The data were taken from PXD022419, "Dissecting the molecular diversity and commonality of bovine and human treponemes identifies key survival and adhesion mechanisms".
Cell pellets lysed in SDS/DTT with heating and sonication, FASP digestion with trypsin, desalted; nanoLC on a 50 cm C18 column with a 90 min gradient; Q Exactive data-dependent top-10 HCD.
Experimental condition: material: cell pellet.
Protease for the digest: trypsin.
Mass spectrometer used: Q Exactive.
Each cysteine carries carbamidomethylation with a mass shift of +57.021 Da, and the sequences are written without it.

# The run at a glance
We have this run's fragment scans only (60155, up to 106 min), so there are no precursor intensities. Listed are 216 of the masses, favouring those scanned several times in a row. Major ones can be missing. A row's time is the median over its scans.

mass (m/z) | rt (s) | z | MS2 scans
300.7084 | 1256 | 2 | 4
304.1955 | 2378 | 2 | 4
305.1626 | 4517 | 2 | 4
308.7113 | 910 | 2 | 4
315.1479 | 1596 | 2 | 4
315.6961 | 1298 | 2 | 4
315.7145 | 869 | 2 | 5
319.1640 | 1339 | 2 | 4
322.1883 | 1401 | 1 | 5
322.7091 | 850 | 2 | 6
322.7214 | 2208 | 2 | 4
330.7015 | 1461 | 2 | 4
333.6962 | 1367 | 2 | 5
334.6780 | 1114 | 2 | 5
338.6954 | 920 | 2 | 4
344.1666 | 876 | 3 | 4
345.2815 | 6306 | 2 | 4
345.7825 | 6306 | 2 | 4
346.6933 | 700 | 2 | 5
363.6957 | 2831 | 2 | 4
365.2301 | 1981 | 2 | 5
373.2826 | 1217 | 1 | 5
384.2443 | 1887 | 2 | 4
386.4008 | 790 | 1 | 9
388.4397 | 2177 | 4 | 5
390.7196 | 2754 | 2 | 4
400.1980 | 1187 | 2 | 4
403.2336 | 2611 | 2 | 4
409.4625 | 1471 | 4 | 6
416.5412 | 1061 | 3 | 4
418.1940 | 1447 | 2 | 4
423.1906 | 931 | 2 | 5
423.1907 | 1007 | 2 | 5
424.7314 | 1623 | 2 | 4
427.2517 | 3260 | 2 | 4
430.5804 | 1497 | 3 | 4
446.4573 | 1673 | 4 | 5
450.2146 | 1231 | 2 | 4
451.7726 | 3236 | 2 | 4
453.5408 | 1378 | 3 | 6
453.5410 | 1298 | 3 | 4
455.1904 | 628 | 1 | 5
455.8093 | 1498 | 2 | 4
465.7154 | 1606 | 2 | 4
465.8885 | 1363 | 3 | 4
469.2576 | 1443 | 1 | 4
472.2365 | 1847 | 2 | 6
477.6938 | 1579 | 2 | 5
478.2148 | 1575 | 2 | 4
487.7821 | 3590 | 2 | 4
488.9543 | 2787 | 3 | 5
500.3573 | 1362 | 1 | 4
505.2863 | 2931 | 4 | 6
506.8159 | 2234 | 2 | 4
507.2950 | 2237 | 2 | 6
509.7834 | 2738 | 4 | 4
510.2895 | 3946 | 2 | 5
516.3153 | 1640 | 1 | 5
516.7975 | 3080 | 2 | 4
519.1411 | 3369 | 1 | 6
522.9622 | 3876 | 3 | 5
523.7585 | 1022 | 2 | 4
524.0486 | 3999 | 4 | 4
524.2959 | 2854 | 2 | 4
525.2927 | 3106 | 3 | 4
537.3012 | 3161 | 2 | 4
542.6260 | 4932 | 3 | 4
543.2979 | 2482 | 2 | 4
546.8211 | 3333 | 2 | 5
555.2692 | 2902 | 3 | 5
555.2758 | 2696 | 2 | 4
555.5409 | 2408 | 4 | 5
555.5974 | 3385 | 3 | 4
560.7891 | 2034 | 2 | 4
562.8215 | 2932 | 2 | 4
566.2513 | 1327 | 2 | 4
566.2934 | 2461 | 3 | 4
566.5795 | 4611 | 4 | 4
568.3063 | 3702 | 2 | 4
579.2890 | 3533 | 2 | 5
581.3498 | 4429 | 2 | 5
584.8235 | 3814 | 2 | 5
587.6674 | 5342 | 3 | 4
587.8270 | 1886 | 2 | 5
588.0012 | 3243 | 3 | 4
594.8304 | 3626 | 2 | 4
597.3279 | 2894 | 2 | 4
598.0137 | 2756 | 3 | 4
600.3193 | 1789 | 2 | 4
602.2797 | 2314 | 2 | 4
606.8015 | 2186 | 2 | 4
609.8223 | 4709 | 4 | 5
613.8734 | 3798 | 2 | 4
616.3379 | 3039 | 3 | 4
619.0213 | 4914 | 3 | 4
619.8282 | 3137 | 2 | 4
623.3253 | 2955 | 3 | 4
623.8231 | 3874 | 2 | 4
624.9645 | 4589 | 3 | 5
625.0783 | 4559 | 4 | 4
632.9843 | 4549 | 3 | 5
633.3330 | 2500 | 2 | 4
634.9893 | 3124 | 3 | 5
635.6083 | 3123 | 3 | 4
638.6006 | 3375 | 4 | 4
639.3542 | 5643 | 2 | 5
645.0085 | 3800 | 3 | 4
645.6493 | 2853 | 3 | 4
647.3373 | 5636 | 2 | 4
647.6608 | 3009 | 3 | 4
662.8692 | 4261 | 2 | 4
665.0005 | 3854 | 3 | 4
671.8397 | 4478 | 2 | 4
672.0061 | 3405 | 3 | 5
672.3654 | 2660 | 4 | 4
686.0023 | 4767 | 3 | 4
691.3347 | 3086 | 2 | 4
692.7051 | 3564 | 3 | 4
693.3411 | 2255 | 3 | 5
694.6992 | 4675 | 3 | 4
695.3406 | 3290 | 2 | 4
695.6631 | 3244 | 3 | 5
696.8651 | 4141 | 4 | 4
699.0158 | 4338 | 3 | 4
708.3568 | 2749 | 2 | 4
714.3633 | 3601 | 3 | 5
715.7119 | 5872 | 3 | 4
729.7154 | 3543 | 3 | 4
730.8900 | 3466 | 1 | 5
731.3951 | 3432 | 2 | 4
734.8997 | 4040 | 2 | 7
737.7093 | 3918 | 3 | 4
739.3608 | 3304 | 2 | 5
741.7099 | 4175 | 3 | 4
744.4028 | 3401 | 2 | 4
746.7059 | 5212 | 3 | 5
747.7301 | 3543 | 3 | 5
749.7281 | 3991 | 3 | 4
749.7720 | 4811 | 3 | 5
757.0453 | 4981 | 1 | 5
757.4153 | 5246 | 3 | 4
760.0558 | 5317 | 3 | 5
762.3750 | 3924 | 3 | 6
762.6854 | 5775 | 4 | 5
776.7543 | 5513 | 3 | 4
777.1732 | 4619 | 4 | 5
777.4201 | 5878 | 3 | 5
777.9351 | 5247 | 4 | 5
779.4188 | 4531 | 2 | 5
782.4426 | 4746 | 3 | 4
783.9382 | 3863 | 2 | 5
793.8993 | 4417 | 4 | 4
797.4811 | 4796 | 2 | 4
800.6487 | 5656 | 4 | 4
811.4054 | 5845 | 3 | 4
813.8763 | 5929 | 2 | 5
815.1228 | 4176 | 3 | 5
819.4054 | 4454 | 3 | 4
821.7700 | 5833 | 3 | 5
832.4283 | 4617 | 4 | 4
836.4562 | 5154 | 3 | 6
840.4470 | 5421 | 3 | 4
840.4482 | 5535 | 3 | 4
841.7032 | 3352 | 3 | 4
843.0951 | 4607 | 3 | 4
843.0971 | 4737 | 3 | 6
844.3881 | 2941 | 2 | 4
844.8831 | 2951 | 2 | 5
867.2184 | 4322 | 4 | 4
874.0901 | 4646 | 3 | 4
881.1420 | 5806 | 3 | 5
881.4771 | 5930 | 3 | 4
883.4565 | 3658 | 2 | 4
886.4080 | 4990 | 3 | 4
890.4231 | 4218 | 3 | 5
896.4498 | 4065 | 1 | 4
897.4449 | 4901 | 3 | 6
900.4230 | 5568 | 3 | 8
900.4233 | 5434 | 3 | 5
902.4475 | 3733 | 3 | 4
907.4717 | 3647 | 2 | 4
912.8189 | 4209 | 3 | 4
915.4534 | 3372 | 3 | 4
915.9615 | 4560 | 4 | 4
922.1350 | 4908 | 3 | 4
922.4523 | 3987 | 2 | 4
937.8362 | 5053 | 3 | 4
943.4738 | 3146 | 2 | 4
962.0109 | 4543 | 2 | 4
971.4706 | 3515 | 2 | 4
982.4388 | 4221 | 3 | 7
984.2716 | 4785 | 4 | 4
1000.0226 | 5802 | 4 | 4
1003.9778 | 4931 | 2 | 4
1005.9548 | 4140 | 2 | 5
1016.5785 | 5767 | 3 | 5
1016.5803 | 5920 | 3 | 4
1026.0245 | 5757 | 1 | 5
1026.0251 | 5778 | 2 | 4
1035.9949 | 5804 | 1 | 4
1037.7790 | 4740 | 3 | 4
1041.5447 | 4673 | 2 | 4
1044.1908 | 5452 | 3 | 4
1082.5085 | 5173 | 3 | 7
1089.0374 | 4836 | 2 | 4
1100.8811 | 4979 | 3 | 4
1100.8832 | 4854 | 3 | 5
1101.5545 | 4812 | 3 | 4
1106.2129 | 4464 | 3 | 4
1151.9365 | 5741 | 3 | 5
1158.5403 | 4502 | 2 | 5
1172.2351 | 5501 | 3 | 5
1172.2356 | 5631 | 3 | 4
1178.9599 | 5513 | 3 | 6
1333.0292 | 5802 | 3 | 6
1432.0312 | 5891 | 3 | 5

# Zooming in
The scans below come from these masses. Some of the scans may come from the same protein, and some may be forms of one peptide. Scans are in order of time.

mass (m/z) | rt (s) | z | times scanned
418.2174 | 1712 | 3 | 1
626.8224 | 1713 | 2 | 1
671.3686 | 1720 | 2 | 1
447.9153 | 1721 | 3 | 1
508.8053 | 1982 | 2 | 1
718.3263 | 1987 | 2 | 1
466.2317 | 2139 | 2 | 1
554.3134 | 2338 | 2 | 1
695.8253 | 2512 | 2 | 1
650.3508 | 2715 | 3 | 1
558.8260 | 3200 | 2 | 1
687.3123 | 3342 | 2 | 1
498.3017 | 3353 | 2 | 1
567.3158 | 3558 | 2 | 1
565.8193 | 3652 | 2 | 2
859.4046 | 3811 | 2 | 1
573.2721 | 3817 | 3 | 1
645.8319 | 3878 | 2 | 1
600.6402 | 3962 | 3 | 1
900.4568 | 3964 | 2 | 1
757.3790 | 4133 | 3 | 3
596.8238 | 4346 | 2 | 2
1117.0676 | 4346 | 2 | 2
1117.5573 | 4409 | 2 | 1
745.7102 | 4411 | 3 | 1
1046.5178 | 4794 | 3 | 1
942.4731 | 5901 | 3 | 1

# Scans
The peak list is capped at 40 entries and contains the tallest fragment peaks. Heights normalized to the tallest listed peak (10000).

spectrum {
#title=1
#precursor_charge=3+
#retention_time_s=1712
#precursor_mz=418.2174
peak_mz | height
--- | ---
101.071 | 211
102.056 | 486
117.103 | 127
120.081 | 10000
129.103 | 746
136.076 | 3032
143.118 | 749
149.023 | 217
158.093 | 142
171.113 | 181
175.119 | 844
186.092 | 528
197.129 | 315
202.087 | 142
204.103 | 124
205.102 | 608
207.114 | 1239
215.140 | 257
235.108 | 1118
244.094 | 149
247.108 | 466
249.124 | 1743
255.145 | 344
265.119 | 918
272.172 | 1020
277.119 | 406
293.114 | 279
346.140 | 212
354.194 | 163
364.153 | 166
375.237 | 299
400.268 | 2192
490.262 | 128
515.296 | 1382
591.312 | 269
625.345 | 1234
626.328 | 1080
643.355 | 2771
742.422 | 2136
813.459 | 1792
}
Assignments:
ion	m/z
y1	175.12
y2	272.17
y3	400.27
y4	515.30
y5	643.36
y6	742.42
y7	813.46
b2	277.12
y1-NH3	158.09
y2-NH3	255.15
y5-H2O	625.35
y5-NH3	626.33
a2	249.12
internal AV-CO	143.12
internal AV	171.11
internal YA-CO	207.11
internal YA	235.11
internal QD	244.09
internal EY-CO	265.12
internal EY	293.11
internal EYA-H2O	346.14
internal EYA	364.15
imm(Q)	101.07
imm(E)	102.06
imm(F)	120.08
imm(Y)	136.08
Candidates, best first:
1) FEYAVQDKPR, 0.99

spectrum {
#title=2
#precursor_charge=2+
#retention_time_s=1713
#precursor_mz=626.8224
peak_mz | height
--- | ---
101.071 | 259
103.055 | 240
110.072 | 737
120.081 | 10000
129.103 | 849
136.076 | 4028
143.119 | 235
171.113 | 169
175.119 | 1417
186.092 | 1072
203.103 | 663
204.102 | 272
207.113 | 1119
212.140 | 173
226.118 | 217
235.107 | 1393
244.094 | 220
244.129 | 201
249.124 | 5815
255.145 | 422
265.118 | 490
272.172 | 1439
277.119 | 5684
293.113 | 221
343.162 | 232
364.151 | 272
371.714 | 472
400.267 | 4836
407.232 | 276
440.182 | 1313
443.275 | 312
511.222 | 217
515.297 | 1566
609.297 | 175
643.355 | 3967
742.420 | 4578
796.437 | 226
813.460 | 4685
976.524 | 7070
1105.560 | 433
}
Same neutral mass as scan 1, in a different charge state and at about the same time. Recurring here: that scan's b2, y1, y2, y3, y4, y5, y6 and y7.
Assignments:
ion	m/z
y1	175.12
y2	272.17
y3	400.27
y4	515.30
y5	643.36
y6	742.42
y6++	371.71
y7	813.46
y7++	407.23
y8	976.52
y9	1105.56
b2	277.12
b3	440.18
b4	511.22
y2-NH3	255.15
y7-NH3	796.44
a2	249.12
internal AV-CO	143.12
internal AV	171.11
internal YA-CO	207.11
internal YA	235.11
internal QD	244.09
internal DK	244.13
internal EY-CO	265.12
internal EY	293.11
internal VQD	343.16
internal EYA	364.15
imm(Q)	101.07
imm(F)	120.08
imm(Y)	136.08
Candidates, best first:
1) FEYAVQDKPR, 0.99

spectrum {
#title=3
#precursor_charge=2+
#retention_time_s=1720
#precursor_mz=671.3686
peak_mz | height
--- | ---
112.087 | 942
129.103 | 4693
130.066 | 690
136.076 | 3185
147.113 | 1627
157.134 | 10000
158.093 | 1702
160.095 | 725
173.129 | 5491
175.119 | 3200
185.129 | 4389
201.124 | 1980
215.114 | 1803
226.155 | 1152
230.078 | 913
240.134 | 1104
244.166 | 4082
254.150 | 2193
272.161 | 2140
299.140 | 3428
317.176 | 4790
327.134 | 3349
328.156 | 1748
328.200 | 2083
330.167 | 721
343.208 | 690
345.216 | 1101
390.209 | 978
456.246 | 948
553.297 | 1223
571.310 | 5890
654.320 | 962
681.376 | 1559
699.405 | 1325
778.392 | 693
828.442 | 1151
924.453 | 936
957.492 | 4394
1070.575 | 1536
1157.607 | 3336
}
Assignments:
ion	m/z
y1	147.11
y2	244.17
y3	345.22
y5	571.31
y6	699.41
y7	828.44
y8	957.49
y9	1070.58
y10	1157.61
b2	185.13
b3	272.16
y1-H2O	129.10
y2-H2O	226.16
y4-H2O	456.25
y5-H2O	553.30
b3-H2O	254.15
a2	157.13
internal IS-CO	173.13
internal IS	201.12
internal SIE	330.17
Candidates, best first:
1) AISIEEKPETPK, 0.99

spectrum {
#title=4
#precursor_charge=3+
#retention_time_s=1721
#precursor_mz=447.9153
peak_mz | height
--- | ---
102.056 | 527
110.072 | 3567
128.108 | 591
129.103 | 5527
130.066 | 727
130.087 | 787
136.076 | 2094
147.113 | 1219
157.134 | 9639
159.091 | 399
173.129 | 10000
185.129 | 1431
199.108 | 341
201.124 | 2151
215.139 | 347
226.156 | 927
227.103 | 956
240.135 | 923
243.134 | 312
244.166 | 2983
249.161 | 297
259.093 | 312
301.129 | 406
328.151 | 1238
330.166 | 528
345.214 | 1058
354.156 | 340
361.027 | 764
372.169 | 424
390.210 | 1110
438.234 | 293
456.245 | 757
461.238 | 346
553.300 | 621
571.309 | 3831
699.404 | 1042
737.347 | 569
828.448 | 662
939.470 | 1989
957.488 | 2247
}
The same neutral mass as scan 3, in a different charge state and at about the same time. Shared peaks include that scan's b2, y1, y2, y3, y5, y6, y7 and y8.
Assignments:
ion	m/z
y1	147.11
y2	244.17
y3	345.21
y5	571.31
y6	699.40
y7	828.45
y8	957.49
b2	185.13
y1-H2O	129.10
y1-NH3	130.09
y2-H2O	226.16
y4-H2O	456.25
y5-H2O	553.30
a2	157.13
internal IS-CO	173.13
internal TP	199.11
internal IS	201.12
internal IE-CO	215.14
internal PE	227.10
internal IE	243.13
internal EE	259.09
internal PET	328.15
internal SIE	330.17
imm(E)	102.06
Candidates, best first:
1) AISIEEKPETPK, 0.99

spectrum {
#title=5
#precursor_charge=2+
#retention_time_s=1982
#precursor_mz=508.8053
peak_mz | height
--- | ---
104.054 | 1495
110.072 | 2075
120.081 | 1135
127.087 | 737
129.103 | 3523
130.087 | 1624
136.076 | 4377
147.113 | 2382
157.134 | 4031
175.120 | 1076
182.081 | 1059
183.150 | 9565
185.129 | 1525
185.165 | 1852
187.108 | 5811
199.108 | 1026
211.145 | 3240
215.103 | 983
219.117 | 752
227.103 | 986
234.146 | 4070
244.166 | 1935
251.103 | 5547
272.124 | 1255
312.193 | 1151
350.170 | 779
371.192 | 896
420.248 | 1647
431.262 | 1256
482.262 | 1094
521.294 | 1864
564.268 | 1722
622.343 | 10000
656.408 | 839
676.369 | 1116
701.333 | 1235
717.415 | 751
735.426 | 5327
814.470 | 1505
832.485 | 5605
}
Assignments:
ion	m/z
y1	147.11
y2	234.15
y4	420.25
y5	521.29
y6	622.34
y7	735.43
y8	832.49
b2	185.13
y1-H2O	129.10
y1-NH3	130.09
y7-H2O	717.42
y8-H2O	814.47
a2	157.13
internal PL-CO	183.15
internal SV	187.11
internal PL	211.15
internal PLT	312.19
Candidates, best first:
1) LAPLTTSVSK, 0.99

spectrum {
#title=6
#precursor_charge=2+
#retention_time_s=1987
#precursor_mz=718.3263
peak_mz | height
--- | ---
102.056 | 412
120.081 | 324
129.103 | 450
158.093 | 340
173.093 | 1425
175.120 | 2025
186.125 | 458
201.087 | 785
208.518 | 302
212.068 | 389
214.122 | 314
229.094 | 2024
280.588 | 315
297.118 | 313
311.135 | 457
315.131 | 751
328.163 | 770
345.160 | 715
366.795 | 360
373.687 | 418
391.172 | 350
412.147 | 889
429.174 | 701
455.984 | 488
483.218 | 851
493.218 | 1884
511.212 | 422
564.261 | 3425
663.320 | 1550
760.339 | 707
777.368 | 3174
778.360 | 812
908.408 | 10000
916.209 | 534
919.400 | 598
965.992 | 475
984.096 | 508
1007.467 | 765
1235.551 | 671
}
Assignments:
ion	m/z
y1	175.12
y4	493.22
y5	564.26
y6	663.32
y7	777.37
y8	908.41
y9	1007.47
y11	1235.55
b2	201.09
b3	315.13
b4	429.17
y1-NH3	158.09
y7-NH3	760.34
b3-H2O	297.12
b4-NH3	412.15
b5-NH3	511.21
a2	173.09
internal NN	229.09
internal NNV	328.16
internal NVM	345.16
imm(E)	102.06
Candidates, best first:
1) AENNVMNVAGCTR, 0.99

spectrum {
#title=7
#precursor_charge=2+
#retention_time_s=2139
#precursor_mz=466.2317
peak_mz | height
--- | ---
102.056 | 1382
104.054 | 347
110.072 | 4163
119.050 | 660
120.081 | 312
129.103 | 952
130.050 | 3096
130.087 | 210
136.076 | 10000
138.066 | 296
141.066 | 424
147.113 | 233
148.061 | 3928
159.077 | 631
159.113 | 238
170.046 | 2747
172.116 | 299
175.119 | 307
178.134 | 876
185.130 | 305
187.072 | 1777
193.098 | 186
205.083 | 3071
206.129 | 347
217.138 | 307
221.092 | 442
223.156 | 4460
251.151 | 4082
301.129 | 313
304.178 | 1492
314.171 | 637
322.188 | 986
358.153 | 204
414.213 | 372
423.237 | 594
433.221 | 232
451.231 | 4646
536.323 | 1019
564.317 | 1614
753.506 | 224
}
Assignments:
ion	m/z
y1	148.06
y2	205.08
b2	251.15
b3	322.19
b4	451.23
b5	564.32
y1-H2O	130.05
y2-H2O	187.07
b3-H2O	304.18
b4-H2O	433.22
a2	223.16
a4	423.24
a5	536.32
internal IA	185.13
internal YG-CO	193.10
internal YG	221.09
internal IAE	314.17
imm(E)	102.06
imm(H)	110.07
imm(Y)	136.08
Candidates, best first:
1) HIAEIYGE, 0.99

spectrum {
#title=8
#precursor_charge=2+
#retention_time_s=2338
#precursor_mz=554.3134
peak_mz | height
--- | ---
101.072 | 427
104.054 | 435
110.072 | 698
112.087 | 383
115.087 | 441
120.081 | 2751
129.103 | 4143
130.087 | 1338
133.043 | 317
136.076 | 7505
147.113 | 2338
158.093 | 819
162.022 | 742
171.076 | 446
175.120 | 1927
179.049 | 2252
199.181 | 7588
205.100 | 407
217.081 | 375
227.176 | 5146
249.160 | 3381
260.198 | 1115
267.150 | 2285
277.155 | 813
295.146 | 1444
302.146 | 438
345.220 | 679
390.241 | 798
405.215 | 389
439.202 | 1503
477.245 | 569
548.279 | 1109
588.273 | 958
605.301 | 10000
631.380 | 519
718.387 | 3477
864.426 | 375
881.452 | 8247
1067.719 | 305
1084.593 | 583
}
Assignments:
ion	m/z
y1	175.12
y5	477.25
y6	548.28
y7	605.30
y8	718.39
y9	881.45
b2	227.18
b3	390.24
b6	631.38
y1-NH3	158.09
y3-NH3	302.15
y7-NH3	588.27
y9-NH3	864.43
a2	199.18
internal IY-CO	249.16
internal IY	277.16
internal YIGA	405.22
imm(R-NH3)	112.09
imm(Y)	136.08
Candidates, best first:
1) IIYIGAGTSGR, 0.99

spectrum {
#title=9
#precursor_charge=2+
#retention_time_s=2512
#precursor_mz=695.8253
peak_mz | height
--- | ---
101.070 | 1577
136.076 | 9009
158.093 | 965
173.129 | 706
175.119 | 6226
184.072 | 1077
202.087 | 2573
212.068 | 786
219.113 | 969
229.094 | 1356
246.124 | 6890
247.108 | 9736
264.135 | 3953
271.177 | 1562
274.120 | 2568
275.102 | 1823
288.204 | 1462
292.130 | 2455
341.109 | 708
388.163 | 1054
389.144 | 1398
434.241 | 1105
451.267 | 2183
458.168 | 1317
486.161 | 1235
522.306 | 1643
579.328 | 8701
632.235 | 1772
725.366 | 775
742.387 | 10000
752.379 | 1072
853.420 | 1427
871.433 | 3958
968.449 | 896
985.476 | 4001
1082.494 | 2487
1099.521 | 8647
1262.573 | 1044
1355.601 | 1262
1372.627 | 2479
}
Assignments:
ion	m/z
y1	175.12
y2	288.20
y3	451.27
y4	522.31
y5	579.33
y6	742.39
y7	871.43
y8	985.48
y9	1099.52
y10	1262.57
b2	292.13
y1-NH3	158.09
y2-NH3	271.18
y3-NH3	434.24
y6-NH3	725.37
y7-H2O	853.42
y8-NH3	968.45
y9-NH3	1082.49
b2-H2O	274.12
b2-NH3	275.10
b3-H2O	388.16
b3-NH3	389.14
b5-NH3	632.24
a1	101.07
a2	264.14
internal NN	229.09
imm(Y)	136.08
Candidates, best first:
1) QYNNEYGAYLR, 0.99

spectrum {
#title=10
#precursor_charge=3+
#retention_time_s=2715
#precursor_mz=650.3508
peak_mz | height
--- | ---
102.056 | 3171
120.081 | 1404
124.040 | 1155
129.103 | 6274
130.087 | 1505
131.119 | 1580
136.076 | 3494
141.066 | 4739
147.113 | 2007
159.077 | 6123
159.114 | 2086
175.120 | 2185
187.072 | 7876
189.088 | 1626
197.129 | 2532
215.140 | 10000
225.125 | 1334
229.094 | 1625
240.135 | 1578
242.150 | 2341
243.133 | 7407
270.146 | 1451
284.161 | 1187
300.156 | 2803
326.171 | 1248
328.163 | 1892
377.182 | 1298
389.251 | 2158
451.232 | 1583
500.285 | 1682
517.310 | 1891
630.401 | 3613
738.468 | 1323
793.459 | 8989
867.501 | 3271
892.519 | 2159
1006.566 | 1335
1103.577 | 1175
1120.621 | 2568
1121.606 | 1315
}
Assignments:
ion	m/z
y1	147.11
y3	389.25
y4	517.31
y5	630.40
y6	793.46
y7	892.52
y8	1006.57
y9	1120.62
b2	187.07
b3	300.16
y1-H2O	129.10
y1-NH3	130.09
y4-NH3	500.29
y9-NH3	1103.58
a2	159.08
internal TS	189.09
internal IT-H2O	197.13
internal IT	215.14
internal EI-H2O	225.13
internal NN	229.09
internal LQ	242.15
internal EI	243.13
internal VNN	328.16
internal NVY	377.18
imm(E)	102.06
imm(Y)	136.08
Candidates, best first:
1) GEIEITSVNNVYLQNKK, 0.99

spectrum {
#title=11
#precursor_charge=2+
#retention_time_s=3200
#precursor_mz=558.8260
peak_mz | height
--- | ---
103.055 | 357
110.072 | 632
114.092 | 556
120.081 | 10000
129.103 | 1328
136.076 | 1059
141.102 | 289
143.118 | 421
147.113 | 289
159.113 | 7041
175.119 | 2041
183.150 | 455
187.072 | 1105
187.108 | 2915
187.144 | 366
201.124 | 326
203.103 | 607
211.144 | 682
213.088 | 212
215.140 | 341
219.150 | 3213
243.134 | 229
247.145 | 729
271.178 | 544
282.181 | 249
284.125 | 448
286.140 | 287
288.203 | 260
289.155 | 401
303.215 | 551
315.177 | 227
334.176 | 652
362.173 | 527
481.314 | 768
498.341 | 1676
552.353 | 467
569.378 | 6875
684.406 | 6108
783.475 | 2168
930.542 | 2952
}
Assignments:
ion	m/z
y1	175.12
y2	288.20
y4	498.34
y5	569.38
y6	684.41
y7	783.48
y8	930.54
b2	187.11
b3	334.18
y2-NH3	271.18
y4-NH3	481.31
y5-NH3	552.35
a2	159.11
internal PI-CO	183.15
internal DA	187.07
internal PI	211.14
internal VF-CO	219.15
internal VF	247.15
internal API	282.18
internal DAP	284.13
internal VDA	286.14
internal FVD	362.17
imm(F)	120.08
Candidates, best first:
1) SVFVDAPIIR, 0.99

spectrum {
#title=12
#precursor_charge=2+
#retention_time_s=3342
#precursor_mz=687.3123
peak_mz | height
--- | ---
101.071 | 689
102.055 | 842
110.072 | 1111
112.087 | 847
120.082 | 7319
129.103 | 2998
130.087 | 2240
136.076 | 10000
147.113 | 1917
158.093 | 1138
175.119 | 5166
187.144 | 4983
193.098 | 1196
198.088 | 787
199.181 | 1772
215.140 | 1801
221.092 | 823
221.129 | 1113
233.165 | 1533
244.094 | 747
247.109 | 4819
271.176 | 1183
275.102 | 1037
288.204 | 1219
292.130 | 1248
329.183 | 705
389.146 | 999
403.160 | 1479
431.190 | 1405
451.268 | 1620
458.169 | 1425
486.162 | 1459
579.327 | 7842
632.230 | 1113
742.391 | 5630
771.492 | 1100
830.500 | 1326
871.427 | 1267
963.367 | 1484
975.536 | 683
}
Compared with scan 9, this peptide measures about 17.03 Da lighter. Recurring here: scan 9's y1, y2, y3, y5, y6 and y7. Moved by the same mass: that scan's b2 to 275.10.
Assignments:
ion	m/z
y1	175.12
y2	288.20
y3	451.27
y5	579.33
y6	742.39
y7	871.43
b2	275.10
b3	389.15
b5	632.23
y1-NH3	158.09
y2-NH3	271.18
b4-NH3	486.16
a2	247.11
internal YG-CO	193.10
internal YG	221.09
internal NE	244.09
internal YGA	292.13
imm(Q)	101.07
imm(E)	102.06
imm(R-NH3)	112.09
imm(Y)	136.08
Candidates, best first:
1) (-17.03)-QYNNEYGAYLR, 0.99

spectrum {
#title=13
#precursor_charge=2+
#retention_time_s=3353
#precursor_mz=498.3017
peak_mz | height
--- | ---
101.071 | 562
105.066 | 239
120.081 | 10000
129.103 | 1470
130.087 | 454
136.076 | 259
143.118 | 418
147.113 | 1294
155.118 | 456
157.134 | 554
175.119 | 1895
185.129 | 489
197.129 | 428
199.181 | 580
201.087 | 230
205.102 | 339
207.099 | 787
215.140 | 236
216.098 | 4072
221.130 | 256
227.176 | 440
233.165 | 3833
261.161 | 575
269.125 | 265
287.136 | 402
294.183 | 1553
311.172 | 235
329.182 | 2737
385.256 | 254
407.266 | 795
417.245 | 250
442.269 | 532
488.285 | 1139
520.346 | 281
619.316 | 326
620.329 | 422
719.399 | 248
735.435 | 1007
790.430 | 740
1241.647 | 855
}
Assignments:
ion	m/z
y1	147.11
y2	294.18
y3	407.27
y4	520.35
y6	735.44
b2	261.16
y1-H2O	129.10
y1-NH3	130.09
a2	233.17
internal II-CO	199.18
internal SQ	216.10
internal II	227.18
internal ISQ-H2O	311.17
internal ISQ	329.18
internal ISQI	442.27
imm(Q)	101.07
imm(F)	120.08
Candidates, best first:
1) FISQIIFK, 0.99

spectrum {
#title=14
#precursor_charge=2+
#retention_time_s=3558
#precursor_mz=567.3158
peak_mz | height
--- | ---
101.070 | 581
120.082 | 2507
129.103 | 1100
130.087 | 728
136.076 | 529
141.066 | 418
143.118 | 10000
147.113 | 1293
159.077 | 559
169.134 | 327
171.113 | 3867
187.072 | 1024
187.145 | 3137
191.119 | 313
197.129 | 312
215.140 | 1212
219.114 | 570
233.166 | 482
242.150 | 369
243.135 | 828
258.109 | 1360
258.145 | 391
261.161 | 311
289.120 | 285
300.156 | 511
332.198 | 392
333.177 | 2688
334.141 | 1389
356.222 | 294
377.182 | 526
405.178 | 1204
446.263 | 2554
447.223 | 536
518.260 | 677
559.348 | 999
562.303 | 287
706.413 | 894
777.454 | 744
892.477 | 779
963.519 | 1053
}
Assignments:
ion	m/z
y1	147.11
y3	333.18
y4	446.26
y5	559.35
y6	706.41
y7	777.45
y8	892.48
y9	963.52
b2	171.11
b3	242.15
y1-H2O	129.10
y1-NH3	130.09
y2-H2O	258.15
a2	143.12
internal AD-CO	159.08
internal AD	187.07
internal AF-CO	191.12
internal AF	219.11
internal FI-CO	233.17
internal ADA	258.11
internal FI	261.16
internal LAD	300.16
internal AFI	332.20
internal DAF	334.14
internal ADAF	405.18
internal DAFI	447.22
imm(F)	120.08
Candidates, best first:
1) GLADAFIIGEK, 0.99

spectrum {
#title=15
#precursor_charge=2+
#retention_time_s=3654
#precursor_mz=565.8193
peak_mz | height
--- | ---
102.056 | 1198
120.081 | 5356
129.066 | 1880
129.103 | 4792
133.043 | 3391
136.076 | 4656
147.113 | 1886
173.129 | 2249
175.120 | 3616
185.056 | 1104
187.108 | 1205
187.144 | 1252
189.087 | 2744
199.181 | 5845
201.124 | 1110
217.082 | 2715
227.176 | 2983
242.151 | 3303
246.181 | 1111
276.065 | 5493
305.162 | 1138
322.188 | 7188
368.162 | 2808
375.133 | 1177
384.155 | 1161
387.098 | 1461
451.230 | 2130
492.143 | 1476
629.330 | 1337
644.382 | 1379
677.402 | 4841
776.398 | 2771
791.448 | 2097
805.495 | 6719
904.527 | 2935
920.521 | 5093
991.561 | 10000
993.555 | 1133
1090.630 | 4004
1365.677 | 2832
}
Assignments:
ion	m/z
y1	147.11
y2	246.18
y5	629.33
y6	776.40
b2	129.07
b3	242.15
y1-H2O	129.10
imm(F)	120.08
imm(Y)	136.08
Candidates, best first:
1) GALIFGYYVK, 0.99
Probable second peptide in the scan: ISECDVADKLLEFR, charge 3, m/z 565.62; its peaks: y1 175.12, b2 201.12, y2 322.19, y3 451.23, y5 677.40, y6 805.50, y7 920.52, y8 991.56, y9 1090.63, y11 1365.68

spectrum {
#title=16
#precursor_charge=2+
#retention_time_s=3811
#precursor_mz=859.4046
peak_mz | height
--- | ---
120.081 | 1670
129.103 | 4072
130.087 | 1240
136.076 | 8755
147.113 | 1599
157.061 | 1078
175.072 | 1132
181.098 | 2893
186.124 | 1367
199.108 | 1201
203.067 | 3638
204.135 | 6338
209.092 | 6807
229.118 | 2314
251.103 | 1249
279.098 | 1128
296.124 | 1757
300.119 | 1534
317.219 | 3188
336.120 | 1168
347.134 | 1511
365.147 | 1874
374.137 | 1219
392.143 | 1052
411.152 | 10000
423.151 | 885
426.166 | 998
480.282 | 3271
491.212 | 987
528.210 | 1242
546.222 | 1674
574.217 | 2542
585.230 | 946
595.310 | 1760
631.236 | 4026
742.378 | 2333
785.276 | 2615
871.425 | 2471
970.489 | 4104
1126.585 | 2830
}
Assignments:
ion	m/z
y1	147.11
y2	204.14
y3	317.22
y4	480.28
y5	595.31
y6	742.38
y7	871.43
y8	970.49
y10	1126.59
y1-H2O	129.10
y1-NH3	130.09
y2-H2O	186.12
b2-H2O	209.09
b3-H2O	296.12
b4-H2O	411.15
b5-H2O	574.22
b6-H2O	631.24
a2	199.11
internal SD-CO	175.07
internal SD	203.07
internal VE	229.12
internal DY-CO	251.10
internal DY	279.10
internal PSD	300.12
internal DYG	336.12
internal SDYG	423.15
internal FDY	426.17
internal VEFD	491.21
imm(F)	120.08
imm(Y)	136.08
Candidates, best first:
1) EPSDYGVVEFDYLGK, 0.99

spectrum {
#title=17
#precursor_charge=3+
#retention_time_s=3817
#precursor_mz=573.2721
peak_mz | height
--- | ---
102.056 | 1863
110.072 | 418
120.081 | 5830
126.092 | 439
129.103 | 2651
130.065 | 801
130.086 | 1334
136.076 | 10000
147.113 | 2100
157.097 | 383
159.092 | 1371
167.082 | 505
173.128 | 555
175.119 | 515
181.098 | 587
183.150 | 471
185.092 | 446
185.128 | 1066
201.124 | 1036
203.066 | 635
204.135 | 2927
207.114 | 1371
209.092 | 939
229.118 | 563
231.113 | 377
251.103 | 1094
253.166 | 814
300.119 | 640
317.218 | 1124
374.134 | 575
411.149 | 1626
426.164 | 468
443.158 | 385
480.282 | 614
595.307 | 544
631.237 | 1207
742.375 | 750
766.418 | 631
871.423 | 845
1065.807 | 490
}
Same neutral mass as scan 16, at another charge and at about the same time. Recurring here: that scan's y1, y2, y3, y4, y5, y6 and y7.
Assignments:
ion	m/z
y1	147.11
y2	204.14
y3	317.22
y4	480.28
y5	595.31
y6	742.38
y7	871.42
y1-H2O	129.10
y1-NH3	130.09
b2-H2O	209.09
b4-H2O	411.15
b6-H2O	631.24
a1	102.06
internal GV	157.10
internal PS-H2O	167.08
internal PS	185.09
internal VE-CO	201.12
internal SD	203.07
internal VE	229.12
internal PSD	300.12
internal FDY	426.16
imm(F)	120.08
imm(Y)	136.08
Candidates, best first:
1) EPSDYGVVEFDYLGK, 0.99

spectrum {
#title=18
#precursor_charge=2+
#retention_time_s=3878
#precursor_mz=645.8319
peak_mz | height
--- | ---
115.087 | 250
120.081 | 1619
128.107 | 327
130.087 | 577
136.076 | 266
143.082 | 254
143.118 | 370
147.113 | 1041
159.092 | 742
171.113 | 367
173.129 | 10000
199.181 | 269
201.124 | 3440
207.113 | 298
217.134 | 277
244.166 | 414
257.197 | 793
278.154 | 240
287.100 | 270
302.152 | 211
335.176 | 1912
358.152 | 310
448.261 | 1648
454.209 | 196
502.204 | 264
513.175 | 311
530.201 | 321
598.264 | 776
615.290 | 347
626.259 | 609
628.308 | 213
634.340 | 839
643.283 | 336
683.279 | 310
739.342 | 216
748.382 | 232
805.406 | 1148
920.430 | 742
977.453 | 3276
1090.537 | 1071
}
Assignments:
ion	m/z
y1	147.11
y2	278.15
y3	335.18
y4	448.26
y5	634.34
y6	748.38
y7	805.41
y8	920.43
y9	977.45
y10	1090.54
b2	201.12
y1-NH3	130.09
a2	173.13
internal LG-CO	143.12
internal LG	171.11
internal DGN	287.10
internal LGM	302.15
internal GNW	358.15
imm(W)	159.09
Candidates, best first:
1) SLLGDGNWLGMK, 0.99

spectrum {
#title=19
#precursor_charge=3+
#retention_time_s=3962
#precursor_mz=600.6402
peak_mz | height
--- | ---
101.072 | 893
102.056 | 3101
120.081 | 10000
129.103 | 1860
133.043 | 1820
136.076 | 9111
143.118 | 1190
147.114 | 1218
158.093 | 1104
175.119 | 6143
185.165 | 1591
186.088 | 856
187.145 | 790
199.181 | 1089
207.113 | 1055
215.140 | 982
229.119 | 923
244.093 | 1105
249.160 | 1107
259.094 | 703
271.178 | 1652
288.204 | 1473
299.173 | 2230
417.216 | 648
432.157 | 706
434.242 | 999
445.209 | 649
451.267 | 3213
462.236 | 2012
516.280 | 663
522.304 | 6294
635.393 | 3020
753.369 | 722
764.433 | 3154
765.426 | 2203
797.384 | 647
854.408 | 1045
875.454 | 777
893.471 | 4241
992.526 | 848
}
Assignments:
ion	m/z
y1	175.12
y2	288.20
y3	451.27
y4	522.30
y5	635.39
y6	764.43
y7	893.47
b2	186.09
b3	299.17
b4	462.24
y3-NH3	434.24
y7-H2O	875.45
b4-NH3	445.21
a1	101.07
a2	158.09
a3	271.18
internal VE	229.12
internal EE	259.09
imm(E)	102.06
imm(C(cam))	133.04
imm(Y)	136.08
Candidates, best first:
1) QGLYVSCVEEIAYLR, 0.99

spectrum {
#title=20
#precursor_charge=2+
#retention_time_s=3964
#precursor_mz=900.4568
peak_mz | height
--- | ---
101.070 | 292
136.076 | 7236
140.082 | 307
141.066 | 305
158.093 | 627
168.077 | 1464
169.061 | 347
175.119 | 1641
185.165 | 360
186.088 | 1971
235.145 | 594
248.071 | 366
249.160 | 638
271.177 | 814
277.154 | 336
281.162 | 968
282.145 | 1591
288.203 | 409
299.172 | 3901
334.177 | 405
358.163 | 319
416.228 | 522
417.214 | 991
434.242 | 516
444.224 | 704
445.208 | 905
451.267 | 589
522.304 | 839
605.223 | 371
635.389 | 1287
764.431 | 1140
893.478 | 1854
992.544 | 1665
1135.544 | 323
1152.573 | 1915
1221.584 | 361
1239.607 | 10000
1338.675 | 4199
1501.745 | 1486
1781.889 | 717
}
The same neutral mass as scan 19, in a different charge state and at about the same time. Recurring here: scan 19's b3, y1, y2, y3, y4, y5, y6 and y7.
Assignments:
ion	m/z
y1	175.12
y2	288.20
y3	451.27
y4	522.30
y5	635.39
y6	764.43
y7	893.48
y8	992.54
y9	1152.57
y10	1239.61
y11	1338.68
y12	1501.75
b2	186.09
b3	299.17
y3-NH3	434.24
y9-NH3	1135.54
b2-H2O	168.08
b2-NH3	169.06
b3-H2O	281.16
b3-NH3	282.15
b4-H2O	444.22
b4-NH3	445.21
a1	101.07
a2	158.09
a3	271.18
internal SC	248.07
internal LY-CO	249.16
internal LY	277.15
internal GLY	334.18
internal VEE	358.16
imm(Y)	136.08
Candidates, best first:
1) QGLYVSCVEEIAYLR, 0.99

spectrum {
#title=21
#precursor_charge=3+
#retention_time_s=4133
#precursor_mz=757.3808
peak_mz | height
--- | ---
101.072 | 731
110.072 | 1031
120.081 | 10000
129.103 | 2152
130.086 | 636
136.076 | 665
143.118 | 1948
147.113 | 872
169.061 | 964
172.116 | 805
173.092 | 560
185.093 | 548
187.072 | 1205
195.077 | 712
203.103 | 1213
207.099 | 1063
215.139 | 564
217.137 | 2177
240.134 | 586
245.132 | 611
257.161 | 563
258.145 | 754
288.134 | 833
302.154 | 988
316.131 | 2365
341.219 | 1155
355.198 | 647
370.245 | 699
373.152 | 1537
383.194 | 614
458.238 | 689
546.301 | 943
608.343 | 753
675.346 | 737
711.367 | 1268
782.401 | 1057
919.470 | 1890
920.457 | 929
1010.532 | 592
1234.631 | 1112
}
Assignments:
ion	m/z
y5	546.30
y6	675.35
b2	257.16
b3	370.25
b8	1010.53
b2-NH3	240.13
b2-H2O++	120.08
internal TVG	258.15
imm(Q)	101.07
Candidates, best first:
1) KQIPWDELLEDDIETVGNR, 0.90
2) EGFGIETGLMTTIHAYTATQK selected as M+1, 0.05
The fragments do not clearly separate these candidates.

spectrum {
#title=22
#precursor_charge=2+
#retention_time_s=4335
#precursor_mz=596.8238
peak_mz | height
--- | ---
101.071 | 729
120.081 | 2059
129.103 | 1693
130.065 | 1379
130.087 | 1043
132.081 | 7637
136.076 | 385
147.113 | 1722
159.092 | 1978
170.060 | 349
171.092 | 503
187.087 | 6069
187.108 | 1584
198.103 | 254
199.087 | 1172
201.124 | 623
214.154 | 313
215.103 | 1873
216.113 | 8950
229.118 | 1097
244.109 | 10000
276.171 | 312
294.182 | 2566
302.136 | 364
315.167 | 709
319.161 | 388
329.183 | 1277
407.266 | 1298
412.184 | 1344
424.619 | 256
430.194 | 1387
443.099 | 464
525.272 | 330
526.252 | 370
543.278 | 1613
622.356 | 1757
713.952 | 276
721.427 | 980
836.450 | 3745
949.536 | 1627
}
Assignments:
ion	m/z
y1	147.11
y2	294.18
y3	407.27
y5	622.36
y6	721.43
y7	836.45
y8	949.54
b2	244.11
y1-H2O	129.10
y1-NH3	130.09
y2-H2O	276.17
a2	216.11
internal VS	187.11
internal ID-CO	201.12
internal DV	215.10
internal ID	229.12
internal DVS	302.14
internal VSQ	315.17
internal SQI	329.18
internal DVSQ	430.19
imm(Q)	101.07
imm(F)	120.08
imm(W)	159.09
Candidates, best first:
1) GWIDVSQIFK, 0.99

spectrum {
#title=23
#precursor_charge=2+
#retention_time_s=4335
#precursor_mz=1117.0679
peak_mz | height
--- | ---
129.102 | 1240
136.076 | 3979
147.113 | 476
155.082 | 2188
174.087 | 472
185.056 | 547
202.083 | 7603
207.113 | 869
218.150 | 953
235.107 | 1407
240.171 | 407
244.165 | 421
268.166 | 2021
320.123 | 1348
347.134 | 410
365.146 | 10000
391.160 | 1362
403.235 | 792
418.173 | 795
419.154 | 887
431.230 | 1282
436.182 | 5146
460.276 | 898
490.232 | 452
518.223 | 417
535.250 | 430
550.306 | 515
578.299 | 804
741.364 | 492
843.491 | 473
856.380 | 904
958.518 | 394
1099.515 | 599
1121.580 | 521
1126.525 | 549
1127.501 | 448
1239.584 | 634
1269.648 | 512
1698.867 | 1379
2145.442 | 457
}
Assignments:
ion	m/z
y1	147.11
y2	218.15
y4	460.28
y8	843.49
y9	958.52
y10	1121.58
y15	1698.87
b2	202.08
b3	365.15
b4	436.18
b5	535.25
y1-H2O	129.10
b2-NH3	185.06
b3-H2O	347.13
b4-H2O	418.17
b4-NH3	419.15
b5-NH3	518.22
a2	174.09
internal PG	155.08
internal YA-CO	207.11
internal YA	235.11
internal AVP	268.17
internal YAVP	431.23
internal PGLYF	578.30
internal PGLYFY	741.36
imm(Y)	136.08
Candidates, best first:
1) SNYAVPGLYFYDNGVIEIAK, 0.99

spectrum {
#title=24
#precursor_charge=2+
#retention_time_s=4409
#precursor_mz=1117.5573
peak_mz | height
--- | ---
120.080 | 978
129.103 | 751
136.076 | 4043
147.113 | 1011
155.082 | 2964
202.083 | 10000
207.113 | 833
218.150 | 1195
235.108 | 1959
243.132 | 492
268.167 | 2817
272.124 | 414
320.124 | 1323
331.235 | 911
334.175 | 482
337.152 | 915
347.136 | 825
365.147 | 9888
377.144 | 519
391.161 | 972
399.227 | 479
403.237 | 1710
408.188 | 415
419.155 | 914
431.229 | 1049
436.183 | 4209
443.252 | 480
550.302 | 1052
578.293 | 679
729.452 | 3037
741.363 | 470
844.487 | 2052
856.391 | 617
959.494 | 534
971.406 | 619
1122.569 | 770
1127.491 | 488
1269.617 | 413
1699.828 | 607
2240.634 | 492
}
Against scan 23, the neutral mass is about 0.98 Da heavier. Recurring here: scan 23's b2, b3, b4, y1 and y2. Moved by the same mass: scan 23's y10 to 1122.57.
Assignments:
ion	m/z
y1	147.11
y2	218.15
y3	331.24
y7	729.45
y10	1122.57
b2	202.08
b3	365.15
b4	436.18
y1-H2O	129.10
y4-NH3	443.25
b3-H2O	347.14
b4-NH3	419.16
a3	337.15
a4	408.19
internal PG	155.08
internal YA-CO	207.11
internal YA	235.11
internal IE	243.13
internal AVP	268.17
internal N(+0.98)GV	272.12
internal YAV	334.18
internal GVIE	399.23
internal YAVP	431.23
internal PGLYFY	741.36
imm(F)	120.08
imm(Y)	136.08
Candidates, best first:
1) SNYAVPGLYFYDN(+0.98)GVIEIAK, 0.98

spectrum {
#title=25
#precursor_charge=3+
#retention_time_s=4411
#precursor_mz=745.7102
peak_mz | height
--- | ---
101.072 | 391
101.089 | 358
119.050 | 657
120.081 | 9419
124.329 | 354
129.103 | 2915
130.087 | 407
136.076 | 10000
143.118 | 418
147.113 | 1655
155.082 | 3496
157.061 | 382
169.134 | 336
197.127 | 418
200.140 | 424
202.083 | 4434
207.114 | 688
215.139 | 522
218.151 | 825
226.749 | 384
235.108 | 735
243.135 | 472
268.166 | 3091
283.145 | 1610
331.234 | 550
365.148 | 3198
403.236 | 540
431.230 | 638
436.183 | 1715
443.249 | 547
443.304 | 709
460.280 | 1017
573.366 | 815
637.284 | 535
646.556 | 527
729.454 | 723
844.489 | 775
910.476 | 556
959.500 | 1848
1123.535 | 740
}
Assignments:
ion	m/z
y1	147.11
y2	218.15
y3	331.23
y4	460.28
y5	573.37
y7	729.45
y8	844.49
y9	959.50
b2	202.08
b3	365.15
b4	436.18
y1-H2O	129.10
y1-NH3	130.09
y2-H2O	200.14
y4-NH3	443.25
internal PG	155.08
internal YA-CO	207.11
internal IE-CO	215.14
internal YA	235.11
internal IE	243.14
internal AVP	268.17
internal YAVP	431.23
imm(F)	120.08
imm(Y)	136.08
Candidates, best first:
1) SNYAVPGLYFYDN(+0.98)GVIEIAK selected as M+1, 0.90

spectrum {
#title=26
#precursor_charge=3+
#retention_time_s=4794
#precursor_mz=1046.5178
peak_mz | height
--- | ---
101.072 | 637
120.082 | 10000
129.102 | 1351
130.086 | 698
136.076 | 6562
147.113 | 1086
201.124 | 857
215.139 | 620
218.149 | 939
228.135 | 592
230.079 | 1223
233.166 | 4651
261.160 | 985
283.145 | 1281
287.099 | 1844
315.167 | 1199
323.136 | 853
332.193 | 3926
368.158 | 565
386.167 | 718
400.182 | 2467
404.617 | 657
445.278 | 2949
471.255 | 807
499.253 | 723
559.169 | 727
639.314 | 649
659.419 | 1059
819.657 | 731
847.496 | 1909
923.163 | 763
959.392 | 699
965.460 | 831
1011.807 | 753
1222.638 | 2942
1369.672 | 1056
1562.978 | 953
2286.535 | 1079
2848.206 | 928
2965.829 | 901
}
Assignments:
ion	m/z
y1	147.11
y2	218.15
y3	332.19
y4	445.28
y6	659.42
y8	847.50
y12	1222.64
b2	261.16
y1-H2O	129.10
y1-NH3	130.09
y2-NH3	201.12
y3-NH3	315.17
a2	233.17
internal TL	215.14
internal LN	228.14
internal ND	230.08
internal GND	287.10
internal FYG	368.16
internal GDNV	386.17
internal IGND	400.18
imm(F)	120.08
imm(Y)	136.08
Candidates, best first:
1) FIGNDSCSLILGDNVFYGNGFSTTLLNAK, 0.90

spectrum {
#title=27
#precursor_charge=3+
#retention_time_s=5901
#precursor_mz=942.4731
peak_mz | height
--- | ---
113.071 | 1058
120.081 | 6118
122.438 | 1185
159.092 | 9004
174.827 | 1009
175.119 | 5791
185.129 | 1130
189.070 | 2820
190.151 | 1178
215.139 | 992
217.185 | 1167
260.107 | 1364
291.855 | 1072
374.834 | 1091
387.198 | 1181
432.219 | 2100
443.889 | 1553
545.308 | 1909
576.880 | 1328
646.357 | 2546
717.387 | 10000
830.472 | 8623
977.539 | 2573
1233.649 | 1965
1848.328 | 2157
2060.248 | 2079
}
Assignments:
ion	m/z
y1	175.12
y3	432.22
y4	545.31
y5	646.36
y6	717.39
y7	830.47
y8	977.54
y11	1233.65
b2	189.07
b3	260.11
internal IA	185.13
internal TI	215.14
imm(F)	120.08
imm(W)	159.09
Candidates, best first:
1) GMAWLDTGTFNGLLDAANFIATIQER, 0.90

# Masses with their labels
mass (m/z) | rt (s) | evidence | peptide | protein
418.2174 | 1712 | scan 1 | FEYAVQDKPR | rmlA
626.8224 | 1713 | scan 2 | FEYAVQDKPR | rmlA
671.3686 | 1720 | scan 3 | AISIEEKPETPK | rmlA
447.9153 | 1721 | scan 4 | AISIEEKPETPK | rmlA
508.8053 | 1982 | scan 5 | LAPLTTSVSK | rmlA
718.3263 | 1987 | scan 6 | AENNVMNVAGCTR | yfeU
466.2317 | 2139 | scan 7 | HIAEIYGE | rmlA
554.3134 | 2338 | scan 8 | IIYIGAGTSGR | yfeU
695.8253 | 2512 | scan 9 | QYNNEYGAYLR | rmlA
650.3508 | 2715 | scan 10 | GEIEITSVNNVYLQNKK | rmlA
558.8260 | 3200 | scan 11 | SVFVDAPIIR | Flavin reductase family protein (A0A0B7GYL9)
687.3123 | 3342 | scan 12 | (-17.03)-QYNNEYGAYLR | rmlA
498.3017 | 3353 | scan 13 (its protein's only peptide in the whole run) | FISQIIFK | yufQ (rests on one peptide)
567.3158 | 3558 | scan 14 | GLADAFIIGEK | rmlA
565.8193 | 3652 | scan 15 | GALIFGYYVK | rmlA
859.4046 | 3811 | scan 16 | EPSDYGVVEFDYLGK | rmlA
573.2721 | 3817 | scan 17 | EPSDYGVVEFDYLGK | rmlA
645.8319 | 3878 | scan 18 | SLLGDGNWLGMK | rmlA
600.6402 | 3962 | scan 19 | QGLYVSCVEEIAYLR | rmlA
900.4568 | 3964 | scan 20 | QGLYVSCVEEIAYLR | rmlA
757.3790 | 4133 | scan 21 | KQIPWDELLEDDIETVGNR | Uncharacterized protein (A0AAF1DBA3)
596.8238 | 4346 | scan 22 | GWIDVSQIFK | rmlA
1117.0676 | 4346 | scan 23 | SNYAVPGLYFYDNGVIEIAK | rmlA
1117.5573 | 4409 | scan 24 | SNYAVPGLYFYDN(+0.98)GVIEIAK | rmlA
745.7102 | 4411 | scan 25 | SNYAVPGLYFYDN(+0.98)GVIEIAK selected as M+1 | rmlA
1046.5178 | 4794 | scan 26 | FIGNDSCSLILGDNVFYGNGFSTTLLNAK | rmlA
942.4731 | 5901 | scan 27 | GMAWLDTGTFNGLLDAANFIATIQER | rmlA

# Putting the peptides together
- Scans 1, 2, 3, 4, 5, 7, 9, 10, 12, 14, 15, 16, 17, 18, 19, 20, 22, 23, 24, 25, 26 and 27: 15 peptides of Glucose-1-phosphate thymidylyltransferase (rmlA, A0A0B7GPD2, Treponema phagedenis). These scans cover residues 14-23, 63-124, 132-188, 196-212, 221-271 and 275-293 of its 293 residues.
- Scans 6 and 8: 2 peptides of N-acetylmuramic acid 6-phosphate etherase (yfeU, A0A0B7GWM3, Treponema phagedenis). These scans cover residues 66-76 and 239-251 of its 296 residues.